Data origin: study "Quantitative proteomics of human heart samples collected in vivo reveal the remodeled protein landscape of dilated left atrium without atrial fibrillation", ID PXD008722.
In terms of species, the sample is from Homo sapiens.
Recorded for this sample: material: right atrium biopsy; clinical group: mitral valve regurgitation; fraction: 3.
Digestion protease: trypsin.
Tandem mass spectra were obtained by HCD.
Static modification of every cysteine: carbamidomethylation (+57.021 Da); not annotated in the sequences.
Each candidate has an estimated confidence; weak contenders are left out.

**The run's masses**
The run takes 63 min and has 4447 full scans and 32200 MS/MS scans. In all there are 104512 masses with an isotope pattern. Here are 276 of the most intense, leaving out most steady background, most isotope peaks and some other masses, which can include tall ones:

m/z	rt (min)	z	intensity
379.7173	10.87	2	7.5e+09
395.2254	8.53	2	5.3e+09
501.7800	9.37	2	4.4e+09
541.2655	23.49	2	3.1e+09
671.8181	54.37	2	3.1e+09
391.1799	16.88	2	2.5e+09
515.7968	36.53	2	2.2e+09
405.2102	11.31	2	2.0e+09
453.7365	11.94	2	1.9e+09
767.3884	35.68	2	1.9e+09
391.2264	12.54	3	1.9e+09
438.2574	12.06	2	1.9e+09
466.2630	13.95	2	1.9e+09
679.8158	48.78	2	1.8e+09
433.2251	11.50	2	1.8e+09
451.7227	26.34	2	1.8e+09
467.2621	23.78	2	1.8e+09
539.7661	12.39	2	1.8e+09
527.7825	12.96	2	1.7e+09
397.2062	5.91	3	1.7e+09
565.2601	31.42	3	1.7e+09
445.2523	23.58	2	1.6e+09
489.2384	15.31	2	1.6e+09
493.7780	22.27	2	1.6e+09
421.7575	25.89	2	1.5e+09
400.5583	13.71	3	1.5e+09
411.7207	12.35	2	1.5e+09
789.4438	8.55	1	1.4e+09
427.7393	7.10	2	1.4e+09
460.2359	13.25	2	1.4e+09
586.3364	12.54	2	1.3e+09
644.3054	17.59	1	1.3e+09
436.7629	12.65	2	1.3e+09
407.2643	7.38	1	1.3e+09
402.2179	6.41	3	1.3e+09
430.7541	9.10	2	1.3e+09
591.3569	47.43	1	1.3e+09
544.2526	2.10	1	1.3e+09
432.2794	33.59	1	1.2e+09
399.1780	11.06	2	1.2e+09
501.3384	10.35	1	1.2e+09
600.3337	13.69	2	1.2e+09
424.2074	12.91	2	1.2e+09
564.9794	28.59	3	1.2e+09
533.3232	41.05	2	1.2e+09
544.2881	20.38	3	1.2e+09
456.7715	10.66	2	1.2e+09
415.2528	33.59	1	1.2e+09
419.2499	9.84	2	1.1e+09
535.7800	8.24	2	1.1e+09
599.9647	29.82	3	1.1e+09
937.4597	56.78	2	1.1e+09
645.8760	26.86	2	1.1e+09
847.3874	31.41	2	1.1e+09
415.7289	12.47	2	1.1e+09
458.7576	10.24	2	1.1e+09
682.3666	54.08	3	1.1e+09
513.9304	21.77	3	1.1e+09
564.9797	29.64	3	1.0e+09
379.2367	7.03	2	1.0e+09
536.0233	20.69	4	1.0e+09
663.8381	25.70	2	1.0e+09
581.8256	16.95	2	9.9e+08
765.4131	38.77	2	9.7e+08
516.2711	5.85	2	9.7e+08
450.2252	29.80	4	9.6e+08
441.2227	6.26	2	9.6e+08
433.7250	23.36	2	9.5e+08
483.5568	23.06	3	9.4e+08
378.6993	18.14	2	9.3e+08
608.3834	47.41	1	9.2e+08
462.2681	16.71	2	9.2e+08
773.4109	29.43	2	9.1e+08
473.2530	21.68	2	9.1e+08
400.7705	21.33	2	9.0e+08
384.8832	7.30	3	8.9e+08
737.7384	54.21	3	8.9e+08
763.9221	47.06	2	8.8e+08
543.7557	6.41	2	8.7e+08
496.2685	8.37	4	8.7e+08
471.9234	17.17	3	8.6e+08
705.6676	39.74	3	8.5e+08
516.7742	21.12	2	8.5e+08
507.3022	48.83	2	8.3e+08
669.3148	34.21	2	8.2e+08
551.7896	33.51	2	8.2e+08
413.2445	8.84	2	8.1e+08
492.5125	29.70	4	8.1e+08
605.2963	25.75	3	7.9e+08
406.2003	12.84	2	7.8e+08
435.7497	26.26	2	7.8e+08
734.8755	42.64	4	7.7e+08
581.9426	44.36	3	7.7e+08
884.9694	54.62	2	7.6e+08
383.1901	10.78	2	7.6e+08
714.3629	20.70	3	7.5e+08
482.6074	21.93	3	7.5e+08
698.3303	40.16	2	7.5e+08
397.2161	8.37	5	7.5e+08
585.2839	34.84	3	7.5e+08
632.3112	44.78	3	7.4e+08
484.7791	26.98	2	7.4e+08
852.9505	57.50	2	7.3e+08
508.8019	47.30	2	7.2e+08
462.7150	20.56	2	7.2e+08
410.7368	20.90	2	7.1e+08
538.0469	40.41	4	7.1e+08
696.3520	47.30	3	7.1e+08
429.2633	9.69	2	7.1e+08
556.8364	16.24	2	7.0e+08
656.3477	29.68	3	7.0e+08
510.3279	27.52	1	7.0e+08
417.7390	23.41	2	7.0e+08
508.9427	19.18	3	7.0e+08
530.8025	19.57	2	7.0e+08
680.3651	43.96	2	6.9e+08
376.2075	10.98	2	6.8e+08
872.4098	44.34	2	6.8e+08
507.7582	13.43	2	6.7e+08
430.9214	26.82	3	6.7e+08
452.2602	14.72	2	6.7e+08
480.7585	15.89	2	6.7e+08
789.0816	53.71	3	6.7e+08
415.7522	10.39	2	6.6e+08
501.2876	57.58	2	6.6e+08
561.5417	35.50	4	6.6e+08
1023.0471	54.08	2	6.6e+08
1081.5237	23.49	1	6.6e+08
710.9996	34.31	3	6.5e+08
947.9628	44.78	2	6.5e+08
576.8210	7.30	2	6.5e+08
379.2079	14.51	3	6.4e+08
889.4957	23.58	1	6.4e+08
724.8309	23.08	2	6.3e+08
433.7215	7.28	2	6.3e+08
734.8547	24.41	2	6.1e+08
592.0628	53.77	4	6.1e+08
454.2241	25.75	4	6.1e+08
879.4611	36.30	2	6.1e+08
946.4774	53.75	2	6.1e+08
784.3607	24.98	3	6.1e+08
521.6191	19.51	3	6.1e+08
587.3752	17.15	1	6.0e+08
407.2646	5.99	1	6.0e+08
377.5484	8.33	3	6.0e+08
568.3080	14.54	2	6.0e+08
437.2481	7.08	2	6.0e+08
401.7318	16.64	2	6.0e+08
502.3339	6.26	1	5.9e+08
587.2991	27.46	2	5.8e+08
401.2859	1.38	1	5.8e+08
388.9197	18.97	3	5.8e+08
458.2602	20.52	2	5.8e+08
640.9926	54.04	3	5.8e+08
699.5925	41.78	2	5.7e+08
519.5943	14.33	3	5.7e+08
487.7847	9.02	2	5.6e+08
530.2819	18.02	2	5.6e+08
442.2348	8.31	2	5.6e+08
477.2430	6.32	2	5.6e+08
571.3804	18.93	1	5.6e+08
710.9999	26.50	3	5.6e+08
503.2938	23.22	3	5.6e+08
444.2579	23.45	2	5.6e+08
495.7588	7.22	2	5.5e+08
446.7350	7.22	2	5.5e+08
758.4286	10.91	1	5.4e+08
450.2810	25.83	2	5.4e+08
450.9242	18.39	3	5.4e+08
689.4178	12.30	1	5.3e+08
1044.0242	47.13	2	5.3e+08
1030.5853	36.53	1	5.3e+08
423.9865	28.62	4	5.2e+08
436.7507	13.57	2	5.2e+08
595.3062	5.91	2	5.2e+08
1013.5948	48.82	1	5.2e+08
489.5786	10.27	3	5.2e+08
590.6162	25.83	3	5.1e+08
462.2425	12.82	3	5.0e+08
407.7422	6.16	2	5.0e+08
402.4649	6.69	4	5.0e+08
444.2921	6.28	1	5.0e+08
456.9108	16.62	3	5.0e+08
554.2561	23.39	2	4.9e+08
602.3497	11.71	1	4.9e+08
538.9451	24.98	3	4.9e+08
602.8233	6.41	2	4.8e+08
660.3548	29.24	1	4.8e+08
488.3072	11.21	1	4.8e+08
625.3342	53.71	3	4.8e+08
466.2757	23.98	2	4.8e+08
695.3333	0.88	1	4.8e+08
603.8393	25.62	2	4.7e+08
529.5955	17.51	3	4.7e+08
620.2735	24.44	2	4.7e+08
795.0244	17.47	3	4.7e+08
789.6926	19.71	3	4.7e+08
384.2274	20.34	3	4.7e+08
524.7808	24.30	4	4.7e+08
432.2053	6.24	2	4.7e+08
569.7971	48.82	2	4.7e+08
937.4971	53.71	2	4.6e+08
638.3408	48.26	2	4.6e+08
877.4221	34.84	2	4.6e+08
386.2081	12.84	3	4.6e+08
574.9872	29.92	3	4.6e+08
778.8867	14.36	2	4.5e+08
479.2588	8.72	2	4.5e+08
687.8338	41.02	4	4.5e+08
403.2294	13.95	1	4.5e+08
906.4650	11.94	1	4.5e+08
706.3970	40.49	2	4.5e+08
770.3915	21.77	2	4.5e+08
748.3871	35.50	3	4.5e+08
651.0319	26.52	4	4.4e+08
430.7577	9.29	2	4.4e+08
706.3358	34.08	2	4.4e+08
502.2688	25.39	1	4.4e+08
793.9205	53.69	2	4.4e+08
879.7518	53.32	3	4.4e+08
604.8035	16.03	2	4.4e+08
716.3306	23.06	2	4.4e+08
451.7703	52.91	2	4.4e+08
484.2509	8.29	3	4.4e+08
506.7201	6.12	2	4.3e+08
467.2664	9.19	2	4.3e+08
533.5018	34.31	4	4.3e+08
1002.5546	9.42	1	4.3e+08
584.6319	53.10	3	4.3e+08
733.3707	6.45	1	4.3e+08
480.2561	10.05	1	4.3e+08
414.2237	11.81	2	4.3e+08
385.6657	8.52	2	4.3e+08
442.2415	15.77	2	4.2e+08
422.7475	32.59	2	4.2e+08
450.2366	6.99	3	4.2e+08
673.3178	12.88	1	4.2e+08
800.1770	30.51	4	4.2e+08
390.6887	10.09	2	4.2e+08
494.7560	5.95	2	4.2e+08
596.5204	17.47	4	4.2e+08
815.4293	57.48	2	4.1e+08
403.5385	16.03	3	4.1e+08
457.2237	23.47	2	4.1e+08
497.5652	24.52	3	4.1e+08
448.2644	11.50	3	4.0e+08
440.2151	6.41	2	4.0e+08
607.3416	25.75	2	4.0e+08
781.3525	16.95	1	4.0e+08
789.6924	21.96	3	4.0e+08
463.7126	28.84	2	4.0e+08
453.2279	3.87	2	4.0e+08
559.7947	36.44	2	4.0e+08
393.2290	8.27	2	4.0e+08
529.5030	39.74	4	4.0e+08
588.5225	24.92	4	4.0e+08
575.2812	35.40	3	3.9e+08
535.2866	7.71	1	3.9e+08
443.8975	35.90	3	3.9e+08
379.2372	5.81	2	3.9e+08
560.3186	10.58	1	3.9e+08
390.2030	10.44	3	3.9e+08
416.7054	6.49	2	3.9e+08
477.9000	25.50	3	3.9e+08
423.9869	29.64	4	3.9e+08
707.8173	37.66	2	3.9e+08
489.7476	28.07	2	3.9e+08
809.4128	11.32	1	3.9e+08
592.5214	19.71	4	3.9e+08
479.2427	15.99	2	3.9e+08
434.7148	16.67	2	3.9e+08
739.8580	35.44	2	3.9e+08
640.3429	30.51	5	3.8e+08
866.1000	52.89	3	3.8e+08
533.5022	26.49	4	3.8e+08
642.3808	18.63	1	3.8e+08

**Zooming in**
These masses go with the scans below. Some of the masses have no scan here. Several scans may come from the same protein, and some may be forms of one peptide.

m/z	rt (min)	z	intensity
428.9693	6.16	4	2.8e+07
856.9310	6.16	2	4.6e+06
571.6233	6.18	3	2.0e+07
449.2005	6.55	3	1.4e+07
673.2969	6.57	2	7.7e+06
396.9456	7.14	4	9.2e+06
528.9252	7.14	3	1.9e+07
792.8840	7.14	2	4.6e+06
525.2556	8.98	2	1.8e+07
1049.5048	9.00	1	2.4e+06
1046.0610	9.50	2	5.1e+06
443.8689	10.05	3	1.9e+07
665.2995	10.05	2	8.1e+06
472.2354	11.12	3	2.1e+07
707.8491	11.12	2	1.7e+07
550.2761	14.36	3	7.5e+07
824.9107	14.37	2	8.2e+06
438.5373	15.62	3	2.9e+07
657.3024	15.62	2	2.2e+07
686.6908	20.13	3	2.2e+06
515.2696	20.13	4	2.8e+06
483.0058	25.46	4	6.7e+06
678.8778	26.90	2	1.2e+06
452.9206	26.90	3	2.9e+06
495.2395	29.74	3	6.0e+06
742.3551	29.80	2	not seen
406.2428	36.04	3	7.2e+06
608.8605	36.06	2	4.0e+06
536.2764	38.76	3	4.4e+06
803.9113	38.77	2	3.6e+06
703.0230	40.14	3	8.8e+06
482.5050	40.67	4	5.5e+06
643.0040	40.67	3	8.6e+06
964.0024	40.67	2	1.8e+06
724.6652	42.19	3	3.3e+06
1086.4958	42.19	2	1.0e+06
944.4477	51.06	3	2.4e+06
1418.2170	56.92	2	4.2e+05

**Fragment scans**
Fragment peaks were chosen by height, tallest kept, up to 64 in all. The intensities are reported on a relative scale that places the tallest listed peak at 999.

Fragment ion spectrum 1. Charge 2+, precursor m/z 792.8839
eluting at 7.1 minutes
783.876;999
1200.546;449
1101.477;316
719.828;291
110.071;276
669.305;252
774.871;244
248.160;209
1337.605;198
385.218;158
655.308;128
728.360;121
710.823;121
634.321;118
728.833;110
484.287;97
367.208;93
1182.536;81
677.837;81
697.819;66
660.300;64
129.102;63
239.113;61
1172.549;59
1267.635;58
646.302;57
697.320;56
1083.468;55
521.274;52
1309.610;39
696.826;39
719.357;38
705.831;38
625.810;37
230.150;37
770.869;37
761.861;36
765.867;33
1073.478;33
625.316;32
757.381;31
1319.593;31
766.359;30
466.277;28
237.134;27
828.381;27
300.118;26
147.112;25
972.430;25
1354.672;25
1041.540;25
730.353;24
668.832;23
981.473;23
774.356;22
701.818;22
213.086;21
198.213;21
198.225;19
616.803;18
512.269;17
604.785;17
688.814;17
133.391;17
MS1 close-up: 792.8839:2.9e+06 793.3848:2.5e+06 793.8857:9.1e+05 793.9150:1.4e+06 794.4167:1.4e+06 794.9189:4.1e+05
Likeliest peptide: ETSPEQRGSEVHTK, high, 99%
Source protein: Desmin (DES, P17661)
Matched peaks:
783.876  precursor-H2O++
1200.546  b11
1101.477  b10
719.828  b13++
110.071  immonium H
669.305  b12++
248.160  y2
1337.605  b12
385.218  y3
728.360  y13++
710.823  b13-H2O++
634.321  y11++
484.287  y4
367.208  y3-H2O
1182.536  b11-H2O
677.837  y12++
660.300  b12-H2O++
129.102  y1-H2O
239.113  internal HT
1172.549  a11
1267.635  y11
1083.468  b10-H2O
521.274  y9++
1309.610  a12
719.357  y13-H2O++
625.810  y11-NH3++
230.150  y2-H2O
1073.478  a10
625.316  y11-H2O++
757.381  y7
1319.593  b12-H2O
466.277  y4-H2O
237.134  internal VH
828.381  b7
300.118  b3-H2O
147.112  y1
972.430  b9
1354.672  y12
1041.540  y9
668.832  y12-H2O++
213.086  b2-H2O
512.269  y9-H2O++

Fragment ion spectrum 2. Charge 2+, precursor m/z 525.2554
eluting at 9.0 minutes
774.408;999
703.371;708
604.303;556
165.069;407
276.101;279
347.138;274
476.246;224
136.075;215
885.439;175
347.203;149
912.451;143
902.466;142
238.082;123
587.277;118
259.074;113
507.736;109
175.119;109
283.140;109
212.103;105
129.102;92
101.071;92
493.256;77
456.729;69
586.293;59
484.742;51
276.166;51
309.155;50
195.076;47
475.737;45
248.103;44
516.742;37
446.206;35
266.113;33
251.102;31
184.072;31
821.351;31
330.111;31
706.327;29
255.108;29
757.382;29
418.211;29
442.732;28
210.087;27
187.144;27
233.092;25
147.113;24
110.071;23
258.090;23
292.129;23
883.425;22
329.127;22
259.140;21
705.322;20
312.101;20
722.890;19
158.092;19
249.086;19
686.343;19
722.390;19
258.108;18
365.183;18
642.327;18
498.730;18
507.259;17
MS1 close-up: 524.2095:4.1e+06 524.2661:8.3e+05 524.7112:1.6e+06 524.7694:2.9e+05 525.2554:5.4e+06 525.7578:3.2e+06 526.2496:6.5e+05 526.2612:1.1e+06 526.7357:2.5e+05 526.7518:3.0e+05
Likeliest peptide: M[+15.9949]QAVQEATR, high, 99%
Source protein: Plectin (PLEC, Q15149)
Matched peaks:
774.408  y7
703.371  y6
604.303  y5
276.101  b2
347.138  b3
476.246  y4
885.439  y8-NH3
347.203  y3
902.466  y8
587.277  y5-NH3
259.074  b2-NH3
175.119  y1
283.140  b3-CH4SO
212.103  b2-CH4SO
101.071  immonium Q
493.256  precursor-CH4SO++
586.293  y5-H2O
276.166  y2
248.103  a2
516.742  precursor-NH3++
446.206  b4
330.111  b3-NH3
757.382  y7-NH3
418.211  a4
442.732  y8-H2O++
258.090  b2-H2O
329.127  b3-H2O
259.140  y2-NH3
158.092  y1-NH3
686.343  y6-NH3
258.108  internal QE

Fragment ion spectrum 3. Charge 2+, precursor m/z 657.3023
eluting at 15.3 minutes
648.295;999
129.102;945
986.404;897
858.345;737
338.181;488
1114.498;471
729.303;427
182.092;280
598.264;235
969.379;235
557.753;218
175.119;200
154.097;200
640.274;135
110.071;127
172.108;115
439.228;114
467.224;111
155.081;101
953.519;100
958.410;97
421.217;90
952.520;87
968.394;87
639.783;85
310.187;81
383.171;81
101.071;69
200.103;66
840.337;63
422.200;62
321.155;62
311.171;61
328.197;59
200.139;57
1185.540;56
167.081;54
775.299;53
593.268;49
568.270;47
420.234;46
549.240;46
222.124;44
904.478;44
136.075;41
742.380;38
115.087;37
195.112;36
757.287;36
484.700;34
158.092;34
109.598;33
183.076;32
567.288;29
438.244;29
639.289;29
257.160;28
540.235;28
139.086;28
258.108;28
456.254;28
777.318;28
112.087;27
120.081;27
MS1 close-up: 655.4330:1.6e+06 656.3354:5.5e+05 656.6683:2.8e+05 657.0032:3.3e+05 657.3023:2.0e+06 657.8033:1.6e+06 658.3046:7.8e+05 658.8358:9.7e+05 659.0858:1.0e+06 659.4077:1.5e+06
Likeliest peptide: QAKQEMMEYR, high, 99%
Source protein: Desmin (DES, P17661)
Matched peaks:
648.295  precursor-H2O++
986.404  y7
858.345  y6
338.181  y2
1114.498  y8
729.303  y5
182.092  b2-H2O
598.264  y4
969.379  y7-NH3
557.753  y8++
175.119  y1
172.108  a2
439.228  b4-NH3
467.224  y3
958.410  b8-H2O
968.394  y7-H2O
310.187  b3-H2O
101.071  a1
200.103  b2
840.337  y6-H2O
321.155  y2-NH3
311.171  b3-NH3
328.197  b3
200.139  internal AK
1185.540  y9
593.268  y9++
568.270  b5-NH3
549.240  y8-NH3++
136.075  immonium Y
484.700  y7-H2O++
158.092  y1-NH3
183.076  b2-NH3
567.288  b5-H2O
438.244  b4-H2O
257.160  internal KQ
258.108  internal QE
456.254  b4
112.087  immonium R-NH3

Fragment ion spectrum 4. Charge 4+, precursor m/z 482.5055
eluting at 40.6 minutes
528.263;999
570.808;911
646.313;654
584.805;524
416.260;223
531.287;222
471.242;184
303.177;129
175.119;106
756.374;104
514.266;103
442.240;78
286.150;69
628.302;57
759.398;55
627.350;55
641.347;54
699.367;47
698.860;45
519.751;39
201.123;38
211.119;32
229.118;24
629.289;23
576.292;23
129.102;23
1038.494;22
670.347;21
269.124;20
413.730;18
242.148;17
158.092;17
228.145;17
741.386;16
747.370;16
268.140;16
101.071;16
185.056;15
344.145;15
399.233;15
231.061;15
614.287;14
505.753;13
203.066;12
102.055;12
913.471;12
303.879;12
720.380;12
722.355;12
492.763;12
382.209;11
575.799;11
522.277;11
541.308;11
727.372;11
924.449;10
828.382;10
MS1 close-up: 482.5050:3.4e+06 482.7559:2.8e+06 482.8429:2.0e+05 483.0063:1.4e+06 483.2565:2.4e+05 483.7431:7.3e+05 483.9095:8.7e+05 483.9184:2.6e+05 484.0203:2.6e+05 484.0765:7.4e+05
Likeliest peptide: ARVDVERDNLLDDLQR, high, 99%
Source protein: Desmin (DES, P17661)
Matched peaks:
528.263  b9++
646.313  y5
584.805  b10++
416.260  y3
531.287  y4
471.242  b8++
303.177  y2
175.119  y1
756.374  b13++
514.266  y4-NH3
442.240  b4
286.150  y2-NH3
628.302  y5-H2O
759.398  y6
641.347  b11++
699.367  b12++ 13C
698.860  b12++
519.751  b9-NH3++
201.123  internal VE-CO
211.119  b2-NH3
229.118  internal VE
629.289  y5-NH3
576.292  b10-NH3++
1038.494  b9-NH3
670.347  b6
413.730  b7++
242.148  internal LQ
158.092  y1-NH3
228.145  b2
741.386  y6-H2O
747.370  b13-H2O++
101.071  immonium Q
344.145  internal DVE
399.233  y3-NH3
231.061  internal DD
203.066  internal DD-CO
102.055  immonium E
575.799  b10-H2O++
541.308  b5
924.449  b8-NH3

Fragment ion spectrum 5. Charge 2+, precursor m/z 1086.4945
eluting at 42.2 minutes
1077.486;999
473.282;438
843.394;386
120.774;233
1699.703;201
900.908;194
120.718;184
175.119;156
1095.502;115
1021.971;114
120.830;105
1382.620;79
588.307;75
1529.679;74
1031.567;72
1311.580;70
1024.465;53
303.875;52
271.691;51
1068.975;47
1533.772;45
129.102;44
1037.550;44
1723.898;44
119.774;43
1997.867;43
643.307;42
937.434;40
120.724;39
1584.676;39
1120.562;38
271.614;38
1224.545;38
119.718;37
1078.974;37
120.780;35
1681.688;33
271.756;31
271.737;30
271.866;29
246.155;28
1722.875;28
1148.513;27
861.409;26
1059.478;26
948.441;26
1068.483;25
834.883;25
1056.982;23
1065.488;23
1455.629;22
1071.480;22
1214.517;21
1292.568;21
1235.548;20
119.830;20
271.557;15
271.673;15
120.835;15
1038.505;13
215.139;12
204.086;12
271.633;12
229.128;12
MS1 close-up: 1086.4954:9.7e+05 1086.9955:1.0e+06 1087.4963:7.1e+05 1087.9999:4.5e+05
Likeliest peptide: ELEDRFASEASGYQ[+0.9840]DNIAR, high, 99%
Source protein: Desmin (DES, P17661)
Matched peaks:
1077.486  b9
473.282  y4
843.394  y15++
1699.703  b15
900.908  y16++
175.119  y1
1095.502  y10
1021.971  y18++
1382.620  y13
588.307  y5
1529.679  y14
1311.580  y12
1024.465  y9
1997.867  b18
643.307  b5
937.434  y8
1584.676  b14
1224.545  y11
1681.688  b15-H2O
246.155  y2
1148.513  b10
861.409  b7
1059.478  b9-H2O
948.441  b8
834.883  y15-NH3++
1455.629  b13
1292.568  b12
1235.548  b11
215.139  a2
229.128  y2-NH3

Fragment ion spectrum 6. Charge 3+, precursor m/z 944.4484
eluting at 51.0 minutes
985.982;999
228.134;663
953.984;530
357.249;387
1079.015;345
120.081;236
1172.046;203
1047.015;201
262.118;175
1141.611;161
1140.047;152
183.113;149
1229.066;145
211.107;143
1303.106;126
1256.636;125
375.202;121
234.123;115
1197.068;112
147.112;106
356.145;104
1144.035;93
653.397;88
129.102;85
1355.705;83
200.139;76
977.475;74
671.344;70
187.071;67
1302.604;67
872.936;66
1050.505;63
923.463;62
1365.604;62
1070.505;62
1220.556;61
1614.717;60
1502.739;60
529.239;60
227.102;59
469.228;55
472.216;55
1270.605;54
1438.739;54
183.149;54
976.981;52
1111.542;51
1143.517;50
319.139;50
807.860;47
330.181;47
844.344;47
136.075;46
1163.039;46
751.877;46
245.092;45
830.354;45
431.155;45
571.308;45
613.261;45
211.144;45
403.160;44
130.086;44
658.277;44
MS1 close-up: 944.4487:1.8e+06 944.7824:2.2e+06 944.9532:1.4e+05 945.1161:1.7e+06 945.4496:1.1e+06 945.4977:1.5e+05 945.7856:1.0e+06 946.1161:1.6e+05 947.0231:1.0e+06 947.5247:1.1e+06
Likeliest peptide: LNFNGEGEPEELM[+15.9949]VDNW[+31.9898]RPAQPLK, fairly high, 85%
Source protein: Carbonic anhydrase 2 (CA2, P00918)
Matched peaks:
985.982  y16++
228.134  b2
953.984  y16-CH4SO++
357.249  y3
1079.015  y18++
120.081  immonium F
1172.046  y20++
1047.015  y18-CH4SO++
262.118  internal NF
1141.611  y9
1140.047  y20-CH4SO++
1229.066  y21++
211.107  b2-NH3
1303.106  y22++ 13C
1256.636  y10
375.202  b3
234.123  internal NF-CO
1197.068  y21-CH4SO++
147.112  y1
356.145  internal EPE
653.397  y6
129.102  y1-H2O
1355.705  y11
200.139  a2
977.475  y16-NH3++
187.071  internal GE
1302.604  y22++
872.936  y14++
1050.505  y17++
1070.505  y18-NH3++
1220.556  y21-NH3++
1502.739  y12
529.239  b5-NH3
227.102  internal EP
469.228  internal PEEL
472.216  b4-NH3
1270.605  y22-CH4SO++
1438.739  y12-CH4SO
183.149  internal PL-CO
976.981  y16-H2O++
319.139  internal FNG
844.344  b8-NH3
1163.039  y20-H2O++
751.877  y12++
571.308  y9++
211.144  internal PL
130.086  y1-NH3
658.277  b6-NH3

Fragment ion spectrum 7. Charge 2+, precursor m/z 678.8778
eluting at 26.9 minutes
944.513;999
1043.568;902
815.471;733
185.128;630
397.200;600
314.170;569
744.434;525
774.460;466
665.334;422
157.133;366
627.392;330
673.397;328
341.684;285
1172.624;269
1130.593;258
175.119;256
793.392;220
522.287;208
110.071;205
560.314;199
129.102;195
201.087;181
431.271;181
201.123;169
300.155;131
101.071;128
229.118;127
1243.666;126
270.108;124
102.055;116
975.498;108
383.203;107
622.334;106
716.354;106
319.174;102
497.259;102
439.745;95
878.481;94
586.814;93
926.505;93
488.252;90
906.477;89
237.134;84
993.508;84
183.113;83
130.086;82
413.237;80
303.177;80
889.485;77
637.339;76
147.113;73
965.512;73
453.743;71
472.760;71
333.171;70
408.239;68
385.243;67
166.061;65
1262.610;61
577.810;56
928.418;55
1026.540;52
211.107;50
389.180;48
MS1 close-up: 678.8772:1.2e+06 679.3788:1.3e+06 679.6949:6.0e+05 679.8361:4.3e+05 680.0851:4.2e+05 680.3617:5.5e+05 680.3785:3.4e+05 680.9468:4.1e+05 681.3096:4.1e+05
Likeliest peptide: LAEVEAALEKQR, high, 99%
Source protein: Plectin (PLEC, Q15149)
Matched peaks:
944.513  y8
815.471  y7
185.128  b2
314.170  b3
744.434  y6
157.133  a2
673.397  y5
1172.624  y10
175.119  y1
560.314  y4
201.087  internal AE
431.271  y3
201.123  internal EV-CO
300.155  internal AEV
101.071  immonium Q
229.118  internal EV
1243.666  y11
102.055  immonium E
622.334  y11++
586.814  y10++
926.505  y8-H2O
413.237  b4
303.177  y2
472.760  y8++
408.239  y7++
385.243  a4
577.810  y10-H2O++
211.107  internal EV-H2O

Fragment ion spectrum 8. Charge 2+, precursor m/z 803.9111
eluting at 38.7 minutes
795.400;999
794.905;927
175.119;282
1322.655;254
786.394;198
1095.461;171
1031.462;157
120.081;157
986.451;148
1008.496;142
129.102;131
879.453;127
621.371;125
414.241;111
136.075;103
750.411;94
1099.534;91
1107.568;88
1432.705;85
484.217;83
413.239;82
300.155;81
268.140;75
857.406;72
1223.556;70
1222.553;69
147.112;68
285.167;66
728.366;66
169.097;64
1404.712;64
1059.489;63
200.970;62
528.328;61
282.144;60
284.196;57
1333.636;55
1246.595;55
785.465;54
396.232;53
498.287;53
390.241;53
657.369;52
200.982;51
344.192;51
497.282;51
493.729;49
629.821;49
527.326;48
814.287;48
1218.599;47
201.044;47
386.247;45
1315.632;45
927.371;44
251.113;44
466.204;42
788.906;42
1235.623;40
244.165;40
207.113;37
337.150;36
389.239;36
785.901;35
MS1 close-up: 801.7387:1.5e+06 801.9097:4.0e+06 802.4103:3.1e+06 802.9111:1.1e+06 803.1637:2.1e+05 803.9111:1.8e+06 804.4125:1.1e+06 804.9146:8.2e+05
Likeliest peptide: QRSQVEEELFSVR, high, 99%
Source protein: Plectin (PLEC, Q15149)
Matched peaks:
795.400  precursor-NH3++
794.905  precursor-H2O++
175.119  y1
1322.655  y11
120.081  immonium F
986.451  b8
1008.496  y8
879.453  y7
621.371  y5
750.411  y6
1099.534  b9
1107.568  y9
1432.705  b12
268.140  b2-NH3
857.406  b7
285.167  b2
728.366  b6
1404.712  a12
1333.636  b11
1246.595  b10
344.192  y3-NH3
493.729  b8++
1218.599  y10-NH3
1315.632  b11-H2O
1235.623  y10

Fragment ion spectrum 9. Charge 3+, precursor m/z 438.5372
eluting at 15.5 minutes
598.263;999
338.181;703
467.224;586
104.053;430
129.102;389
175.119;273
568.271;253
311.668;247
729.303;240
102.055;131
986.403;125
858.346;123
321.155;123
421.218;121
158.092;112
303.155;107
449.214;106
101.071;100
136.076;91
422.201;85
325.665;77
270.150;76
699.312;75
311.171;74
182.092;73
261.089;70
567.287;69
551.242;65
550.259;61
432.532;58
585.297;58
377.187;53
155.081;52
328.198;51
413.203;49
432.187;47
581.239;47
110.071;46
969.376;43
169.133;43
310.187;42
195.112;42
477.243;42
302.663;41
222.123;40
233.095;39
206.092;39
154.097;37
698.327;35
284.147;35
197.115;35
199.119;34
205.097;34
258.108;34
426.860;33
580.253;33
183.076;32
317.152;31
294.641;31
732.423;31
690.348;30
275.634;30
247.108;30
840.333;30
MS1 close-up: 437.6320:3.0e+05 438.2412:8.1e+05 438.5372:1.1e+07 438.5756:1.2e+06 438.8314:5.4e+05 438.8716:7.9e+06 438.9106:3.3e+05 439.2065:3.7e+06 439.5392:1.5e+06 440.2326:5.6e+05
Same neutral mass as scan 3, in a different charge state and at about the same time. Shared peaks include that scan's b3, y1, y2, y3, y4, y5, y6 and y7.
Likeliest peptide: QAKQEMMEYR, high, 99%
Source protein: Desmin (DES, P17661)
Matched peaks:
598.263  y4
338.181  y2
467.224  y3
104.053  immonium M
175.119  y1
568.271  b5-NH3
729.303  y5
102.055  immonium E
986.403  y7
858.346  y6
321.155  y2-NH3
158.092  y1-NH3
449.214  y3-H2O
101.071  a1
136.076  immonium Y
699.312  b6-NH3
311.171  b3-NH3
182.092  b2-H2O
261.089  internal EM
567.287  b5-H2O
432.532  precursor-H2O+++
585.297  b5
328.198  b3
581.239  y4-NH3
969.376  y7-NH3
310.187  b3-H2O
233.095  internal EM-CO
698.327  b6-H2O
284.147  b5-H2O++
258.108  internal QE
580.253  y4-H2O
183.076  b2-NH3
840.333  y6-H2O

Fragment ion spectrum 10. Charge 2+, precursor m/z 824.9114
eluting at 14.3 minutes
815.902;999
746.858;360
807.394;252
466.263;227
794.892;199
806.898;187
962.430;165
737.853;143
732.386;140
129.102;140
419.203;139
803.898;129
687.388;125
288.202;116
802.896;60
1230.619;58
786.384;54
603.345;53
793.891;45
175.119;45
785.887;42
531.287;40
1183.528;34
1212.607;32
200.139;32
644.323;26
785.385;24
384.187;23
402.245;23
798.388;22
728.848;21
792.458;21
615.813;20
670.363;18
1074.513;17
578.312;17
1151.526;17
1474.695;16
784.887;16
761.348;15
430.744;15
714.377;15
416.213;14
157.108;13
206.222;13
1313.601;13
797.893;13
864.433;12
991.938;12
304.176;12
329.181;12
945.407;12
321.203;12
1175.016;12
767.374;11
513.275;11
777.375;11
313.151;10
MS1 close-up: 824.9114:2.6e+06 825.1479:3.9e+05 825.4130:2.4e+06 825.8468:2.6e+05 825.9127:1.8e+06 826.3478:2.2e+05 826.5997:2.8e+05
Likeliest peptide: RFDAQTGADREVQR, high, 99%
Source protein: 26S proteasome regulatory subunit 6B (PSMC4, P43686)
Matched peaks:
815.902  precursor-H2O++
746.858  y13++
962.430  b9
737.853  b13++
419.203  b3
687.388  y5
1230.619  y11
175.119  y1
531.287  y4
1212.607  y11-H2O
785.385  y6-NH3
402.245  y3
728.848  b13-H2O++
615.813  y11++
670.363  y5-NH3
1474.695  b13
157.108  y1-H2O
304.176  b2
945.407  b9-NH3
513.275  y4-H2O

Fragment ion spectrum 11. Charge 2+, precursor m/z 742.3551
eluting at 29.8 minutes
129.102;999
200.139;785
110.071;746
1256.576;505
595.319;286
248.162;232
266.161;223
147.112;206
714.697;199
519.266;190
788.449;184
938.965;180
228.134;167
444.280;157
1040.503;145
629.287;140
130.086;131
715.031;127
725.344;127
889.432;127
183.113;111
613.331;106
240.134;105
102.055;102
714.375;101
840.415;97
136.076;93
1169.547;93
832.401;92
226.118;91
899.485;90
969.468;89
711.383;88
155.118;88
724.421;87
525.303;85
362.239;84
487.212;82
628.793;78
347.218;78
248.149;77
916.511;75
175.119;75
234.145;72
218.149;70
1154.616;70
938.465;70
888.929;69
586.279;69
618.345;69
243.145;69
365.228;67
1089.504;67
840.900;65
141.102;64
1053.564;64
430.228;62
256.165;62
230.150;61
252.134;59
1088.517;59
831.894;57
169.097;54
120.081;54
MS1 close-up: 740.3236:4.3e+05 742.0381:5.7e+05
Likeliest peptide: NISEAEEWYKSK, high, 99%
Source protein: Desmin (DES, P17661)
Matched peaks:
129.102  y1-H2O
200.139  a2
1256.576  y10
147.112  y1
228.134  b2
1040.503  y8
130.086  y1-NH3
102.055  immonium E
136.076  immonium Y
1169.547  y9
969.468  y7
711.383  y5
525.303  y4
362.239  y3
628.793  y10++
234.145  y2

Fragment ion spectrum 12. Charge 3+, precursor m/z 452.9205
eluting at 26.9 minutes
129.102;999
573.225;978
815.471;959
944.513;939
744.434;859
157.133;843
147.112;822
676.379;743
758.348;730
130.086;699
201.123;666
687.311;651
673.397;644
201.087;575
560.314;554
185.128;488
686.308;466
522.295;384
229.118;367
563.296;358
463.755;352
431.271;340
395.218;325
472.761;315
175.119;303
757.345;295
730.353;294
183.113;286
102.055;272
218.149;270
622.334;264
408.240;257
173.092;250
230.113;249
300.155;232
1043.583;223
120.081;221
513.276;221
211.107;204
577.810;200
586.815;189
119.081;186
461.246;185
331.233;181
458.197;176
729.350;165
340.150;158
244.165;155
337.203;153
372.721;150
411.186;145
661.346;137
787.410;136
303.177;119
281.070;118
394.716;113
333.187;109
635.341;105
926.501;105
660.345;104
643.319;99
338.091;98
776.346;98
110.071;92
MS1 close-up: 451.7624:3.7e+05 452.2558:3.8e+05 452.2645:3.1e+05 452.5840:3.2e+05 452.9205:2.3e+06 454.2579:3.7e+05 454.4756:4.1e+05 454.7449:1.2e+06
Same neutral mass as scan 7, in a different charge state and at about the same time. The peaks in common include that scan's y5, y6, y7, y7++, y8, y8++, y10++ and y11++.
Likeliest peptide: LAEVEAALEKQR, high, 99%
Source protein: Plectin (PLEC, Q15149)
Matched peaks:
815.471  y7
944.513  y8
744.434  y6
157.133  a2
673.397  y5
560.314  y4
185.128  b2
522.295  y9++
463.755  y8-H2O++
431.271  y3
472.761  y8++
175.119  y1
102.055  immonium E
622.334  y11++
408.240  y7++
300.155  internal AEV
1043.583  y9
577.810  y10-H2O++
586.815  y10++
337.203  y5++
372.721  y6++
303.177  y2

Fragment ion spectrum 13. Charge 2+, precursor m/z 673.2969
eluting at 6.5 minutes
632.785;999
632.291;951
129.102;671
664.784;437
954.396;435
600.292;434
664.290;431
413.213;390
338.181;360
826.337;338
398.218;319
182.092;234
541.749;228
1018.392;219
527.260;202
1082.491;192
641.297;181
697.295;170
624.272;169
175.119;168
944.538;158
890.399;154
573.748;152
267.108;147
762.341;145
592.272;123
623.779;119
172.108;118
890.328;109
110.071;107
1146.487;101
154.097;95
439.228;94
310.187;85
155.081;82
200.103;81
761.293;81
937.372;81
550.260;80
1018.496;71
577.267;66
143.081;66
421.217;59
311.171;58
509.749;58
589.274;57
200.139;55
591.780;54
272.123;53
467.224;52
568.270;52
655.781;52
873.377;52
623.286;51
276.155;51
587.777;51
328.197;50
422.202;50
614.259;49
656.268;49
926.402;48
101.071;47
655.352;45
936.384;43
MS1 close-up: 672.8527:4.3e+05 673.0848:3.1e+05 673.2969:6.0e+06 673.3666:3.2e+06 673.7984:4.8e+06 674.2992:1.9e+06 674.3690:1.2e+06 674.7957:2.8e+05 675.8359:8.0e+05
Against scan 3, the neutral mass is about 31.99 Da heavier. Shared peaks include scan 3's b2, b3, y1, y2 and y3. Moved by the same mass, divided by the ion's charge: scan 3's y5 to 761.293, y6 to 890.328, y7 to 1018.392, y8 to 1146.487, y8++ to 573.748.
Likeliest peptide: QAKQEM[+15.9949]M[+15.9949]EYR, high, 99%
Source protein: Desmin (DES, P17661)
Matched peaks:
664.784  precursor-NH3++
954.396  y7-CH4SO
664.290  precursor-H2O++
338.181  y2
826.337  y6-CH4SO
182.092  b2-H2O
541.749  y8-CH4SO++
1018.392  y7
1082.491  y8-CH4SO
641.297  precursor-CH4SO++
697.295  y5-CH4SO
175.119  y1
573.748  y8++
172.108  a2
890.328  y6
1146.487  y8
439.228  b4-NH3
310.187  b3-H2O
200.103  b2
761.293  y5
550.260  y4-CH4SO
311.171  b3-NH3
467.224  y3
568.270  b5-NH3
328.197  b3
614.259  y4
101.071  a1

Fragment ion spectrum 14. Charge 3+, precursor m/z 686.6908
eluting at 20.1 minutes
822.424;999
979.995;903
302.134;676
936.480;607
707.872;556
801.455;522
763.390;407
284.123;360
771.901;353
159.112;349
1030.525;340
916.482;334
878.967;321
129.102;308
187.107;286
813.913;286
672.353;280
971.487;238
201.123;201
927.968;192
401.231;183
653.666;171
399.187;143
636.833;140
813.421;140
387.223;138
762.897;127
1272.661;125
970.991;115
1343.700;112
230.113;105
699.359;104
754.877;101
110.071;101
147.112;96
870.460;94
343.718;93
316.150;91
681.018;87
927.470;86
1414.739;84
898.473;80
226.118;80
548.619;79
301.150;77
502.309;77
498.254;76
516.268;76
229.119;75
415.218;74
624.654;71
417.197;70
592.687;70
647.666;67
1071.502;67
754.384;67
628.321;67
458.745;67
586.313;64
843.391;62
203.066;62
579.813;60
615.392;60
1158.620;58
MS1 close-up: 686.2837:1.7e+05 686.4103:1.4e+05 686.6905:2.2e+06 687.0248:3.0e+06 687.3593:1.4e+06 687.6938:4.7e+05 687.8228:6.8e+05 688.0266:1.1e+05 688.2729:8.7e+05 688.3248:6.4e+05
Likeliest peptide: VSDLTQAANKNN[+0.9840]DALRQAK, high, 99%
Source protein: Desmin (DES, P17661)
Matched peaks:
822.424  y15++
979.995  y18++
302.134  b3
936.480  y17++
707.872  y13++
801.455  y7
763.390  y14-NH3++
284.123  b3-H2O
771.901  y14++
159.112  a2
1030.525  y9
916.482  y8
878.967  y16++
129.102  y1-H2O
187.107  b2
813.913  y15-NH3++
672.353  y12++
971.487  y18-NH3++
201.123  y2-NH3
927.968  y17-NH3++
401.231  y7++
653.666  y18+++
636.833  y11++
813.421  y15-H2O++
387.223  a4
762.897  y14-H2O++
1272.661  y11
970.991  y18-H2O++
1343.700  y12
230.113  internal TQ
699.359  y13-NH3++
147.112  y1
870.460  y16-NH3++
343.718  y6++
316.150  internal SDL
681.018  precursor-NH3+++
927.470  y17-H2O++
1414.739  y13
898.473  y8-H2O
301.150  internal TQA
502.309  y4
498.254  b5-H2O
516.268  b5
229.119  internal DL
415.218  b4
624.654  y17+++
417.197  internal SDLT
628.321  y11-NH3++
458.745  y8++
586.313  y16+++
203.066  internal SD
579.813  y10++
615.392  y5
1158.620  y10

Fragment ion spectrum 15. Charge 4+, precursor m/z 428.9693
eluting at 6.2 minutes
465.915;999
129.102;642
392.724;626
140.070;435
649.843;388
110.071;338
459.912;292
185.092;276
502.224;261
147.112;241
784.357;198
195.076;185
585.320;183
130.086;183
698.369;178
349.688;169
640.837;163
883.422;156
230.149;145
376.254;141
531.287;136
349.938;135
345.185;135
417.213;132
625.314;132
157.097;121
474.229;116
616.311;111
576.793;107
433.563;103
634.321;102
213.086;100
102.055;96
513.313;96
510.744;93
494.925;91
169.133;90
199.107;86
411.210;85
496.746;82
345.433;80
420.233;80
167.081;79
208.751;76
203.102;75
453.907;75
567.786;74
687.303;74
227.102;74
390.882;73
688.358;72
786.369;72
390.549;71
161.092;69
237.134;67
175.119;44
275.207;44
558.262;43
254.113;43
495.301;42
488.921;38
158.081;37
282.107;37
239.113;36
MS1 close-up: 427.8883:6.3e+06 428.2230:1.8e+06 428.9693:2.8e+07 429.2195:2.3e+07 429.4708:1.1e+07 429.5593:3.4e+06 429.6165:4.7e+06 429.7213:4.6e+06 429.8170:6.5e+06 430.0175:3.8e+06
Compared with scan 1, the neutral mass is about 128.09 Da heavier. The peaks in common include that scan's y1. Shifted by that mass, divided by the ion's charge: that scan's y2 to 376.254 (y3 here), y3 to 513.313 (y4 here), y9++ to 585.320 (y10++ here), y11++ to 698.369 (y12++ here).
Likeliest peptide: ETSPEQRGSEVHTKK, high, 99%
Source protein: Desmin (DES, P17661)
Matched peaks:
465.915  y12+++
129.102  y1-H2O
649.843  y11++
110.071  immonium H
147.112  y1
585.320  y10++
130.086  y1-NH3
698.369  y12++
349.688  y12++++
640.837  y11-H2O++
376.254  y3
349.938  y12++++ 13C
433.563  y11+++
213.086  b2-H2O
102.055  a1
513.313  y4
494.925  y13+++
203.102  a2
390.882  y10+++ 13C
390.549  y10+++
275.207  y2
495.301  y4-H2O

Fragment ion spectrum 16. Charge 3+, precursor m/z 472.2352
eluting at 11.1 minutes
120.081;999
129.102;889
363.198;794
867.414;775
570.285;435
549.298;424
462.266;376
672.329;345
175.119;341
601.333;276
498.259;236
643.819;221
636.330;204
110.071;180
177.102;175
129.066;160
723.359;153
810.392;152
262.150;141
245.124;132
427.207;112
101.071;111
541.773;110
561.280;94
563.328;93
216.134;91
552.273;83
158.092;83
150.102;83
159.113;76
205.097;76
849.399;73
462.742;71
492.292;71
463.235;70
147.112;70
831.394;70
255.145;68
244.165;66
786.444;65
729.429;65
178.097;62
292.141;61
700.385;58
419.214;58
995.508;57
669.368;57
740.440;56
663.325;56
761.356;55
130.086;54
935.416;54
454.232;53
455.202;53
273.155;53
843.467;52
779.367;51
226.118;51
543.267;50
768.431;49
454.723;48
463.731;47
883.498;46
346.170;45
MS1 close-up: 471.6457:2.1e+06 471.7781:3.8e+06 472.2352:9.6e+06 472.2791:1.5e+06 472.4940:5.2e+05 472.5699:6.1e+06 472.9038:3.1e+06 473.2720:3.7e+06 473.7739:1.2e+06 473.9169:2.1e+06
Likeliest peptide: AGFGSKGSSSSVTSR, high, 99%
Source protein: Desmin (DES, P17661)
Matched peaks:
120.081  immonium F
363.198  y3
867.414  y9
570.285  y12++
549.298  y5
462.266  y4
672.329  y14++
175.119  y1
498.259  y10++
643.819  y13++
636.330  y6
177.102  internal GF-CO
129.066  b2
723.359  y7
810.392  y8
262.150  y2
245.124  y2-NH3
101.071  a2
541.773  y11++
561.280  y12-H2O++
216.134  internal SK
158.092  y1-NH3
205.097  internal GF
849.399  y9-H2O
255.145  internal GSK-H2O
995.508  y10
663.325  y14-H2O++
761.356  b9-H2O
935.416  b11-H2O
273.155  internal GSK
779.367  b9
346.170  y3-NH3

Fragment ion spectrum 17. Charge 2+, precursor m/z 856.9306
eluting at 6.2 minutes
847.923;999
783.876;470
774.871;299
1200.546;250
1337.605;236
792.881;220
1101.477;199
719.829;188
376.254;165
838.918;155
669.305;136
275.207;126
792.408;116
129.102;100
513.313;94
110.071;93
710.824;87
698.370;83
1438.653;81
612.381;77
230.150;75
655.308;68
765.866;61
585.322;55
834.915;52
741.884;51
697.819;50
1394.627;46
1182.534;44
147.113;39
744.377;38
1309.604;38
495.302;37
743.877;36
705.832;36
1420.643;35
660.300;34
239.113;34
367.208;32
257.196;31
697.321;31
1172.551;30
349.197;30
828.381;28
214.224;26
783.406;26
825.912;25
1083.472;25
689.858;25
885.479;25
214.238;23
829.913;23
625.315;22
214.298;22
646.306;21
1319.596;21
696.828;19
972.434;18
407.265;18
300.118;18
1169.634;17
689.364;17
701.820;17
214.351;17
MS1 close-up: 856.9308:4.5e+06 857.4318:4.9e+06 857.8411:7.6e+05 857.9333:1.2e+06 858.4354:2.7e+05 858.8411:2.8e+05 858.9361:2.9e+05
The same neutral mass as scan 15, at another charge and at about the same time. Shared peaks include scan 15's y1, y2, y3, y4, y10++ and y12++.
Likeliest peptide: ETSPEQRGSEVHTKK, high, 99%
Source protein: Desmin (DES, P17661)
Matched peaks:
847.923  precursor-H2O++
783.876  b14++
774.871  b14-H2O++
1200.546  b11
1337.605  b12
1101.477  b10
719.829  b13++
376.254  y3
669.305  b12++
275.207  y2
792.408  y14++
129.102  y1-H2O
513.313  y4
110.071  immonium H
710.824  b13-H2O++
698.370  y12++
1438.653  b13
612.381  y5
230.150  internal TK
585.322  y10++
741.884  y13++
1182.534  b11-H2O
147.113  y1
1309.604  a12
495.302  y4-H2O
1420.643  b13-H2O
660.300  b12-H2O++
239.113  internal HT
367.208  internal HTK
257.196  y2-H2O
1172.551  a11
349.197  internal HTK-H2O
828.381  b7
783.406  y14-H2O++
1083.472  b10-H2O
689.858  y12-NH3++
885.479  y8
1319.596  b12-H2O
972.434  b9
300.118  b3-H2O
1169.634  y10
689.364  y12-H2O++

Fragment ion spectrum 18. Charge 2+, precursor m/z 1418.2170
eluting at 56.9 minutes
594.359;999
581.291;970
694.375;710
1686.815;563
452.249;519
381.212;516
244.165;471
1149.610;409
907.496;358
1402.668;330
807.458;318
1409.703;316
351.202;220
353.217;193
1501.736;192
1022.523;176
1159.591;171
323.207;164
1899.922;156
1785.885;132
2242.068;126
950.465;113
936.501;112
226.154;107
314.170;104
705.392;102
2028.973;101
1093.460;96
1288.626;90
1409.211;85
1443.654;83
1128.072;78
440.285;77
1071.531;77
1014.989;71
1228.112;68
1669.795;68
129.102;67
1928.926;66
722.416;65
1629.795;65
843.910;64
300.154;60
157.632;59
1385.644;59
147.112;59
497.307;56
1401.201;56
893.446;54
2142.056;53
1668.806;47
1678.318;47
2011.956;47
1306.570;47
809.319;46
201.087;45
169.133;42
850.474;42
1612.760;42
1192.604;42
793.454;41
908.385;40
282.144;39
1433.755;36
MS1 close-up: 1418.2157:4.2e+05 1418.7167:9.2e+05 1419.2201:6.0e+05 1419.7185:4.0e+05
Likeliest peptide: [-17.0265]-QVAVAELLENVGQVNEHDGGAQPGPVPK, high, 99%
Source protein: Wolframin (WFS1, O76024)
Matched peaks:
594.359  y6
581.291  b6
694.375  b7
1686.815  y17
452.249  b5
381.212  b4
244.165  y2
1149.610  b11
907.496  y10
1402.668  y14
807.458  b8
1409.703  precursor-NH3++
351.202  internal PGPV
353.217  a4
1501.736  y15
1022.523  y11
1159.591  y12
1899.922  y19
1785.885  y18
2242.068  b22
950.465  y19++
936.501  b9
226.154  y2-H2O
314.170  internal AEL
705.392  y7-NH3
2028.973  y20
1288.626  y13
1409.211  precursor-H2O++
1128.072  y22++
440.285  y4
1071.531  y21++
1014.989  y20++
1228.112  y24++
1669.795  y17-NH3
129.102  y1-H2O
1928.926  b18
722.416  y7
1629.795  y16
843.910  y17++
300.154  internal VAE
1385.644  y14-NH3
147.112  y1
497.307  y5
893.446  y18++
2142.056  y21
1668.806  y17-H2O
2011.956  y20-NH3
201.087  internal AE
850.474  y9
1612.760  y16-NH3
793.454  y8
282.144  b3
1433.755  b14

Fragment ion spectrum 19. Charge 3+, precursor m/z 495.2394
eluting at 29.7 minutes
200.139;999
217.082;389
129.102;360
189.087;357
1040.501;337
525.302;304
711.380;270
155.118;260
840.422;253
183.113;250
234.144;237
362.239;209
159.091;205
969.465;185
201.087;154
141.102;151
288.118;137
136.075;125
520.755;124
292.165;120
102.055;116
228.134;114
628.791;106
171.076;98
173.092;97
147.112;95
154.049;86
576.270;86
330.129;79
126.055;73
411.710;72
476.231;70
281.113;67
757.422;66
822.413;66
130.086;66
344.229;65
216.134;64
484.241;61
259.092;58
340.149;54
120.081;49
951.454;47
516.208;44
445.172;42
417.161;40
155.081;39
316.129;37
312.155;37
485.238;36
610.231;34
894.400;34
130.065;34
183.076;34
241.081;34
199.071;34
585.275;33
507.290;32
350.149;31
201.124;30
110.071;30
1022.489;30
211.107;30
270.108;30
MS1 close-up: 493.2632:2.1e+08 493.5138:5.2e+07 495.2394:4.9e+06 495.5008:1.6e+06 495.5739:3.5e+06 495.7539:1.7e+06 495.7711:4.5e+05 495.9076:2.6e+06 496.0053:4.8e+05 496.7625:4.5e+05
Same neutral mass as scan 11, in a different charge state and at about the same time. Shared peaks include that scan's y1, y2, y3, y4, y5, y7, y8 and y10++.
Likeliest peptide: NISEAEEWYKSK, high, 99%
Source protein: Desmin (DES, P17661)
Matched peaks:
200.139  a2
217.082  internal SE
129.102  y1-H2O
189.087  internal SE-CO
1040.501  y8
525.302  y4
711.380  y5
840.422  y6
183.113  internal IS-H2O
234.144  y2
362.239  y3
159.091  immonium W
969.465  y7
201.087  internal EA
288.118  internal SEA
136.075  immonium Y
520.755  y8++
292.165  internal YK
102.055  immonium E
228.134  b2
628.791  y10++
173.092  internal EA-CO
147.112  y1
576.270  y9-H2O++
330.129  internal EAE
411.710  y6-H2O++
476.231  y7-H2O++
822.413  y6-H2O
130.086  y1-NH3
344.229  y3-H2O
216.134  y2-H2O
259.092  internal EE
951.454  y7-H2O
516.208  internal AEEW
445.172  internal EEW
417.161  internal SEAE
316.129  internal EW
485.238  y7++
183.076  internal EA-H2O
241.081  internal EE-H2O
199.071  internal SE-H2O
585.275  y9++
507.290  y4-H2O
350.149  internal WY
201.124  internal IS
1022.489  y8-H2O
211.107  b2-NH3
270.108  internal SEA-H2O

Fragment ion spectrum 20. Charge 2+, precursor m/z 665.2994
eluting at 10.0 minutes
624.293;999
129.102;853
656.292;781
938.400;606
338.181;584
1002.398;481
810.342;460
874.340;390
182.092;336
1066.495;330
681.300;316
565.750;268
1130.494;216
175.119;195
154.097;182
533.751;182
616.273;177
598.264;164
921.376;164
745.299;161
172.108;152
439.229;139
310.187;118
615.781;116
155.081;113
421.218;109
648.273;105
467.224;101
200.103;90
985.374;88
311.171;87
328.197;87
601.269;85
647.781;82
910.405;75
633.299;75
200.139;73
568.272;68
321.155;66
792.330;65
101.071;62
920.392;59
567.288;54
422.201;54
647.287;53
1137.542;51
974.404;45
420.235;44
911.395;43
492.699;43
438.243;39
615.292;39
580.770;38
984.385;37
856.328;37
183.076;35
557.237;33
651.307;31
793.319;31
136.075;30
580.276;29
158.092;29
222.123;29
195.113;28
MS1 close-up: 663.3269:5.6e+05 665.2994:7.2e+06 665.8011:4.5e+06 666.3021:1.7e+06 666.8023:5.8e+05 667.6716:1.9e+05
Compared with scan 13, this peptide measures about 16.00 Da lighter. The peaks in common include scan 13's b2, b3, y1, y2 and y3. Shifted by that mass: scan 13's y4 to 598.264, y5 to 745.299, y6 to 874.340, y7 to 1002.398, y8 to 1130.494.
Likeliest peptide: QAKQEM[+15.9949]MEYR, fairly high, 95%
Source protein: Desmin (DES, P17661)
Matched peaks:
656.292  precursor-H2O++
938.400  y7-CH4SO
338.181  y2
1002.398  y7
810.342  y6-CH4SO
874.340  y6
182.092  b2-H2O
1066.495  y8-CH4SO
681.300  y5-CH4SO
565.750  y8++
1130.494  y8
175.119  y1
533.751  y8-CH4SO++
598.264  y4
745.299  y5
172.108  a2
439.229  b4-NH3
310.187  b3-H2O
467.224  y3
200.103  b2
985.374  y7-NH3
311.171  b3-NH3
328.197  b3
601.269  y9++
633.299  precursor-CH4SO++
200.139  internal AK
568.272  b5-NH3
321.155  y2-NH3
101.071  a1
567.288  b5-H2O
974.404  b8-H2O
492.699  y7-H2O++
438.243  b4-H2O
984.385  y7-H2O
856.328  y6-H2O
183.076  b2-NH3
557.237  y8-NH3++
136.075  immonium Y
158.092  y1-NH3

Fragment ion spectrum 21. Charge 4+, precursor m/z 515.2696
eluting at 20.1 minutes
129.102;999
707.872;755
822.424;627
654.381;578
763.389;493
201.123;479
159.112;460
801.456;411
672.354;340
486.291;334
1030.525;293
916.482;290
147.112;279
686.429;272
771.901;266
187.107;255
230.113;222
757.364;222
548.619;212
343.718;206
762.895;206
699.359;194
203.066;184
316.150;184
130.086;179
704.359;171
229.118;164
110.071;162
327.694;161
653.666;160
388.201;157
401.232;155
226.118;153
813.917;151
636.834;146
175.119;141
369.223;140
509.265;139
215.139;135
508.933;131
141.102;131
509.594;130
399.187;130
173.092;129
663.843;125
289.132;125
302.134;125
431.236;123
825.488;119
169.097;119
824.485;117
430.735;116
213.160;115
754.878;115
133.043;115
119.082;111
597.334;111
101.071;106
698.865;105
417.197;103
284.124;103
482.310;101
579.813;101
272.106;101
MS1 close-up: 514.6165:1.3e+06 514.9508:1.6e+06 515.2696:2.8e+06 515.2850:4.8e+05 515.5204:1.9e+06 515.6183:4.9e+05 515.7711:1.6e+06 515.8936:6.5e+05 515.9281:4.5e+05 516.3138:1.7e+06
The same neutral mass as scan 14, at another charge and at about the same time. Recurring here: that scan's y9, y10++, y11++, y12++, y13++, y14++, y15++ and y18+++.
Likeliest peptide: VSDLTQAANKNN[+0.9840]DALRQAK, high, 98%
Source protein: Desmin (DES, P17661)
Matched peaks:
129.102  y1-H2O
707.872  y13++
822.424  y15++
763.389  y14-NH3++
201.123  y2-NH3
159.112  a2
801.456  y7
672.354  y12++
1030.525  y9
916.482  y8
147.112  y1
686.429  y6
771.901  y14++
187.107  b2
230.113  internal TQ
548.619  y15+++
343.718  y6++
762.895  y14-H2O++
699.359  y13-NH3++
203.066  internal SD
316.150  internal SDL
130.086  y1-NH3
229.118  internal DL
653.666  y18+++
401.232  y7++
813.917  y15-NH3++
636.834  y11++
215.139  internal LT
663.843  y12-NH3++
302.134  b3
169.097  b2-H2O
101.071  immonium Q
698.865  y13-H2O++
417.197  internal SDLT
284.124  b3-H2O
579.813  y10++

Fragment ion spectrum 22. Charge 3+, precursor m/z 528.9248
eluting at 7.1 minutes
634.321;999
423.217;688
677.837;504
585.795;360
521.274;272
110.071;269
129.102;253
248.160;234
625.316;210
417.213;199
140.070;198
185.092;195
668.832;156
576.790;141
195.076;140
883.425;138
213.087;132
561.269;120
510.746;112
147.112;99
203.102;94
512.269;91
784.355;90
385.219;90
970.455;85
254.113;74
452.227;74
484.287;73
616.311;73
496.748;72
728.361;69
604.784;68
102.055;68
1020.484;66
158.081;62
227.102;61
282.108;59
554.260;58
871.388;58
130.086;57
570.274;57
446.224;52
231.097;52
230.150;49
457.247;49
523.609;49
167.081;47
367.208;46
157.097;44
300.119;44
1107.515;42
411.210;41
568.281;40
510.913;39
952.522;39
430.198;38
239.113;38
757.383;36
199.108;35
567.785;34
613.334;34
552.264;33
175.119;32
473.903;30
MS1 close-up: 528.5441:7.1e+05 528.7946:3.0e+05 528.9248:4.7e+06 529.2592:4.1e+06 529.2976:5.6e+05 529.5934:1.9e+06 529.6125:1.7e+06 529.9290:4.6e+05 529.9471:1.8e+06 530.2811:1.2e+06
The same neutral mass as scan 1, in a different charge state and at about the same time. The peaks in common include that scan's y2, y3, y4, y7, y9++, y11++, y12++ and y13++.
Likeliest peptide: ETSPEQRGSEVHTK, high, 99%
Source protein: Desmin (DES, P17661)
Matched peaks:
634.321  y11++
423.217  y11+++
677.837  y12++
585.795  y10++
521.274  y9++
110.071  immonium H
129.102  y1-H2O
248.160  y2
625.316  y11-H2O++
185.092  internal SP
668.832  y12-H2O++
576.790  y10-H2O++
213.087  b2-H2O
147.112  y1
203.102  a2
512.269  y9-H2O++
385.219  y3
452.227  y12+++
484.287  y4
728.361  y13++
102.055  a1
227.102  internal PE
130.086  y1-NH3
231.097  b2
230.150  y2-H2O
457.247  y8++
167.081  internal SP-H2O
367.208  y3-H2O
157.097  internal SP-CO
300.119  b3-H2O
568.281  internal PEQRG
239.113  internal HT
757.383  y7
199.108  internal PE-CO
613.334  y5

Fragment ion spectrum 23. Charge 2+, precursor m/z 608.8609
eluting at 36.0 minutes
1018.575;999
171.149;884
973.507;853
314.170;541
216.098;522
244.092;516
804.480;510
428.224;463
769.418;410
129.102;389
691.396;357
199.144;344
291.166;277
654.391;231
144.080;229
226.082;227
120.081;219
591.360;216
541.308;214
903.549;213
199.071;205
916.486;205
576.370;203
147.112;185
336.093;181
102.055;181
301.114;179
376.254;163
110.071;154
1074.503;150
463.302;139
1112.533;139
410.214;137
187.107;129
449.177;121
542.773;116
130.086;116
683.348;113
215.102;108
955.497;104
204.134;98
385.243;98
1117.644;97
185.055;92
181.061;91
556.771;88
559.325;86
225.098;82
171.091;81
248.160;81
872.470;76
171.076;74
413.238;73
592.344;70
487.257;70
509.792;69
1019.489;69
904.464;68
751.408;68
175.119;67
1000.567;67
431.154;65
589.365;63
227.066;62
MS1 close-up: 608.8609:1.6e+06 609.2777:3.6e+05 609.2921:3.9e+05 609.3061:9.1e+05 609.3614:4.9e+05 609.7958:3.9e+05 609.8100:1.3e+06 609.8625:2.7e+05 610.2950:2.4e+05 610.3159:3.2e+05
Likeliest peptide: VVDVLDSIKTK, high, 99%
Source protein: Carbonic anhydrase 2 (CA2, P00918)
Matched peaks:
1018.575  y9
171.149  a2
314.170  b3
804.480  y7
129.102  y1-H2O
691.396  y6
199.144  b2
903.549  y8
576.370  y5
147.112  y1
376.254  y3
130.086  y1-NH3
385.243  a4
1117.644  y10
559.325  y10++
248.160  y2
413.238  b4
509.792  y9++
1000.567  y9-H2O

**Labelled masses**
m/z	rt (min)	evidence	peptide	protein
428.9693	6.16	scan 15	ETSPEQRGSEVHTKK	DES
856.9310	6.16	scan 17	ETSPEQRGSEVHTKK	DES
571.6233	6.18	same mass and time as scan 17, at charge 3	ETSPEQRGSEVHTKK	DES
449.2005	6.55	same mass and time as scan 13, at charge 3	QAKQEM[+15.9949]M[+15.9949]EYR	DES
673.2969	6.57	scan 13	QAKQEM[+15.9949]M[+15.9949]EYR	DES
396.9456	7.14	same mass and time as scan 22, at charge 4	ETSPEQRGSEVHTK	DES
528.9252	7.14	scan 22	ETSPEQRGSEVHTK	DES
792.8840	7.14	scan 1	ETSPEQRGSEVHTK	DES
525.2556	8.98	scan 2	M[+15.9949]QAVQEATR	PLEC
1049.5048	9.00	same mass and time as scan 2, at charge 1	M[+15.9949]QAVQEATR	PLEC
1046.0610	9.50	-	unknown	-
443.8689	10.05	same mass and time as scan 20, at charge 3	QAKQEM[+15.9949]MEYR	DES
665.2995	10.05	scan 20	QAKQEM[+15.9949]MEYR	DES
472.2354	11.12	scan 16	AGFGSKGSSSSVTSR	DES
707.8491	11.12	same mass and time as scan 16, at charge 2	AGFGSKGSSSSVTSR	DES
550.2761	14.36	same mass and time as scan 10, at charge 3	RFDAQTGADREVQR	PSMC4
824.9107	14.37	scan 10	RFDAQTGADREVQR	PSMC4
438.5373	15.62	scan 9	QAKQEMMEYR	DES
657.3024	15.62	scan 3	QAKQEMMEYR	DES
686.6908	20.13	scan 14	VSDLTQAANKNN[+0.9840]DALRQAK	DES
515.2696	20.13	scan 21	VSDLTQAANKNN[+0.9840]DALRQAK	DES
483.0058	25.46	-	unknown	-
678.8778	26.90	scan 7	LAEVEAALEKQR	PLEC
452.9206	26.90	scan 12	LAEVEAALEKQR	PLEC
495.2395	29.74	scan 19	NISEAEEWYKSK	DES
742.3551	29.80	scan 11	NISEAEEWYKSK	DES
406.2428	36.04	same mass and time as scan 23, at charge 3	VVDVLDSIKTK	CA2
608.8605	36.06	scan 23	VVDVLDSIKTK	CA2
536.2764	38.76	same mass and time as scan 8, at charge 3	QRSQVEEELFSVR	PLEC
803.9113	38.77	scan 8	QRSQVEEELFSVR	PLEC
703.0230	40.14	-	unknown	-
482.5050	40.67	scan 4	ARVDVERDNLLDDLQR	DES
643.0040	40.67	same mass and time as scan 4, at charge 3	ARVDVERDNLLDDLQR	DES
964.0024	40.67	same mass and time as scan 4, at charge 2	ARVDVERDNLLDDLQR	DES
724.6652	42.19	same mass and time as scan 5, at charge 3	ELEDRFASEASGYQ[+0.9840]DNIAR	DES
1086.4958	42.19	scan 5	ELEDRFASEASGYQ[+0.9840]DNIAR	DES
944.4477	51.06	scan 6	LNFNGEGEPEELM[+15.9949]VDNW[+31.9898]RPAQPLK	CA2
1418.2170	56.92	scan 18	[-17.0265]-QVAVAELLENVGQVNEHDGGAQPGPVPK	WFS1

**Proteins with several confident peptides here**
- Scans 1, 3, 4, 5, 9, 11, 13, 14, 15, 16, 17, 19, 20, 21 and 22: 8 peptides of Desmin (DES, P17661). These scans cover residues 38-52, 174-189, 288-325, 351-369 and 430-444 of its 470 residues.
- Scans 2, 7, 8 and 12: 3 peptides of Plectin (PLEC, Q15149). These scans cover residues 1499-1510, 2359-2371 and 2453-2461 of its 4684 residues.
- Scans 6 and 23: 2 peptides of Carbonic anhydrase 2 (CA2, P00918). These scans cover residues 159-169 and 228-251 of its 260 residues.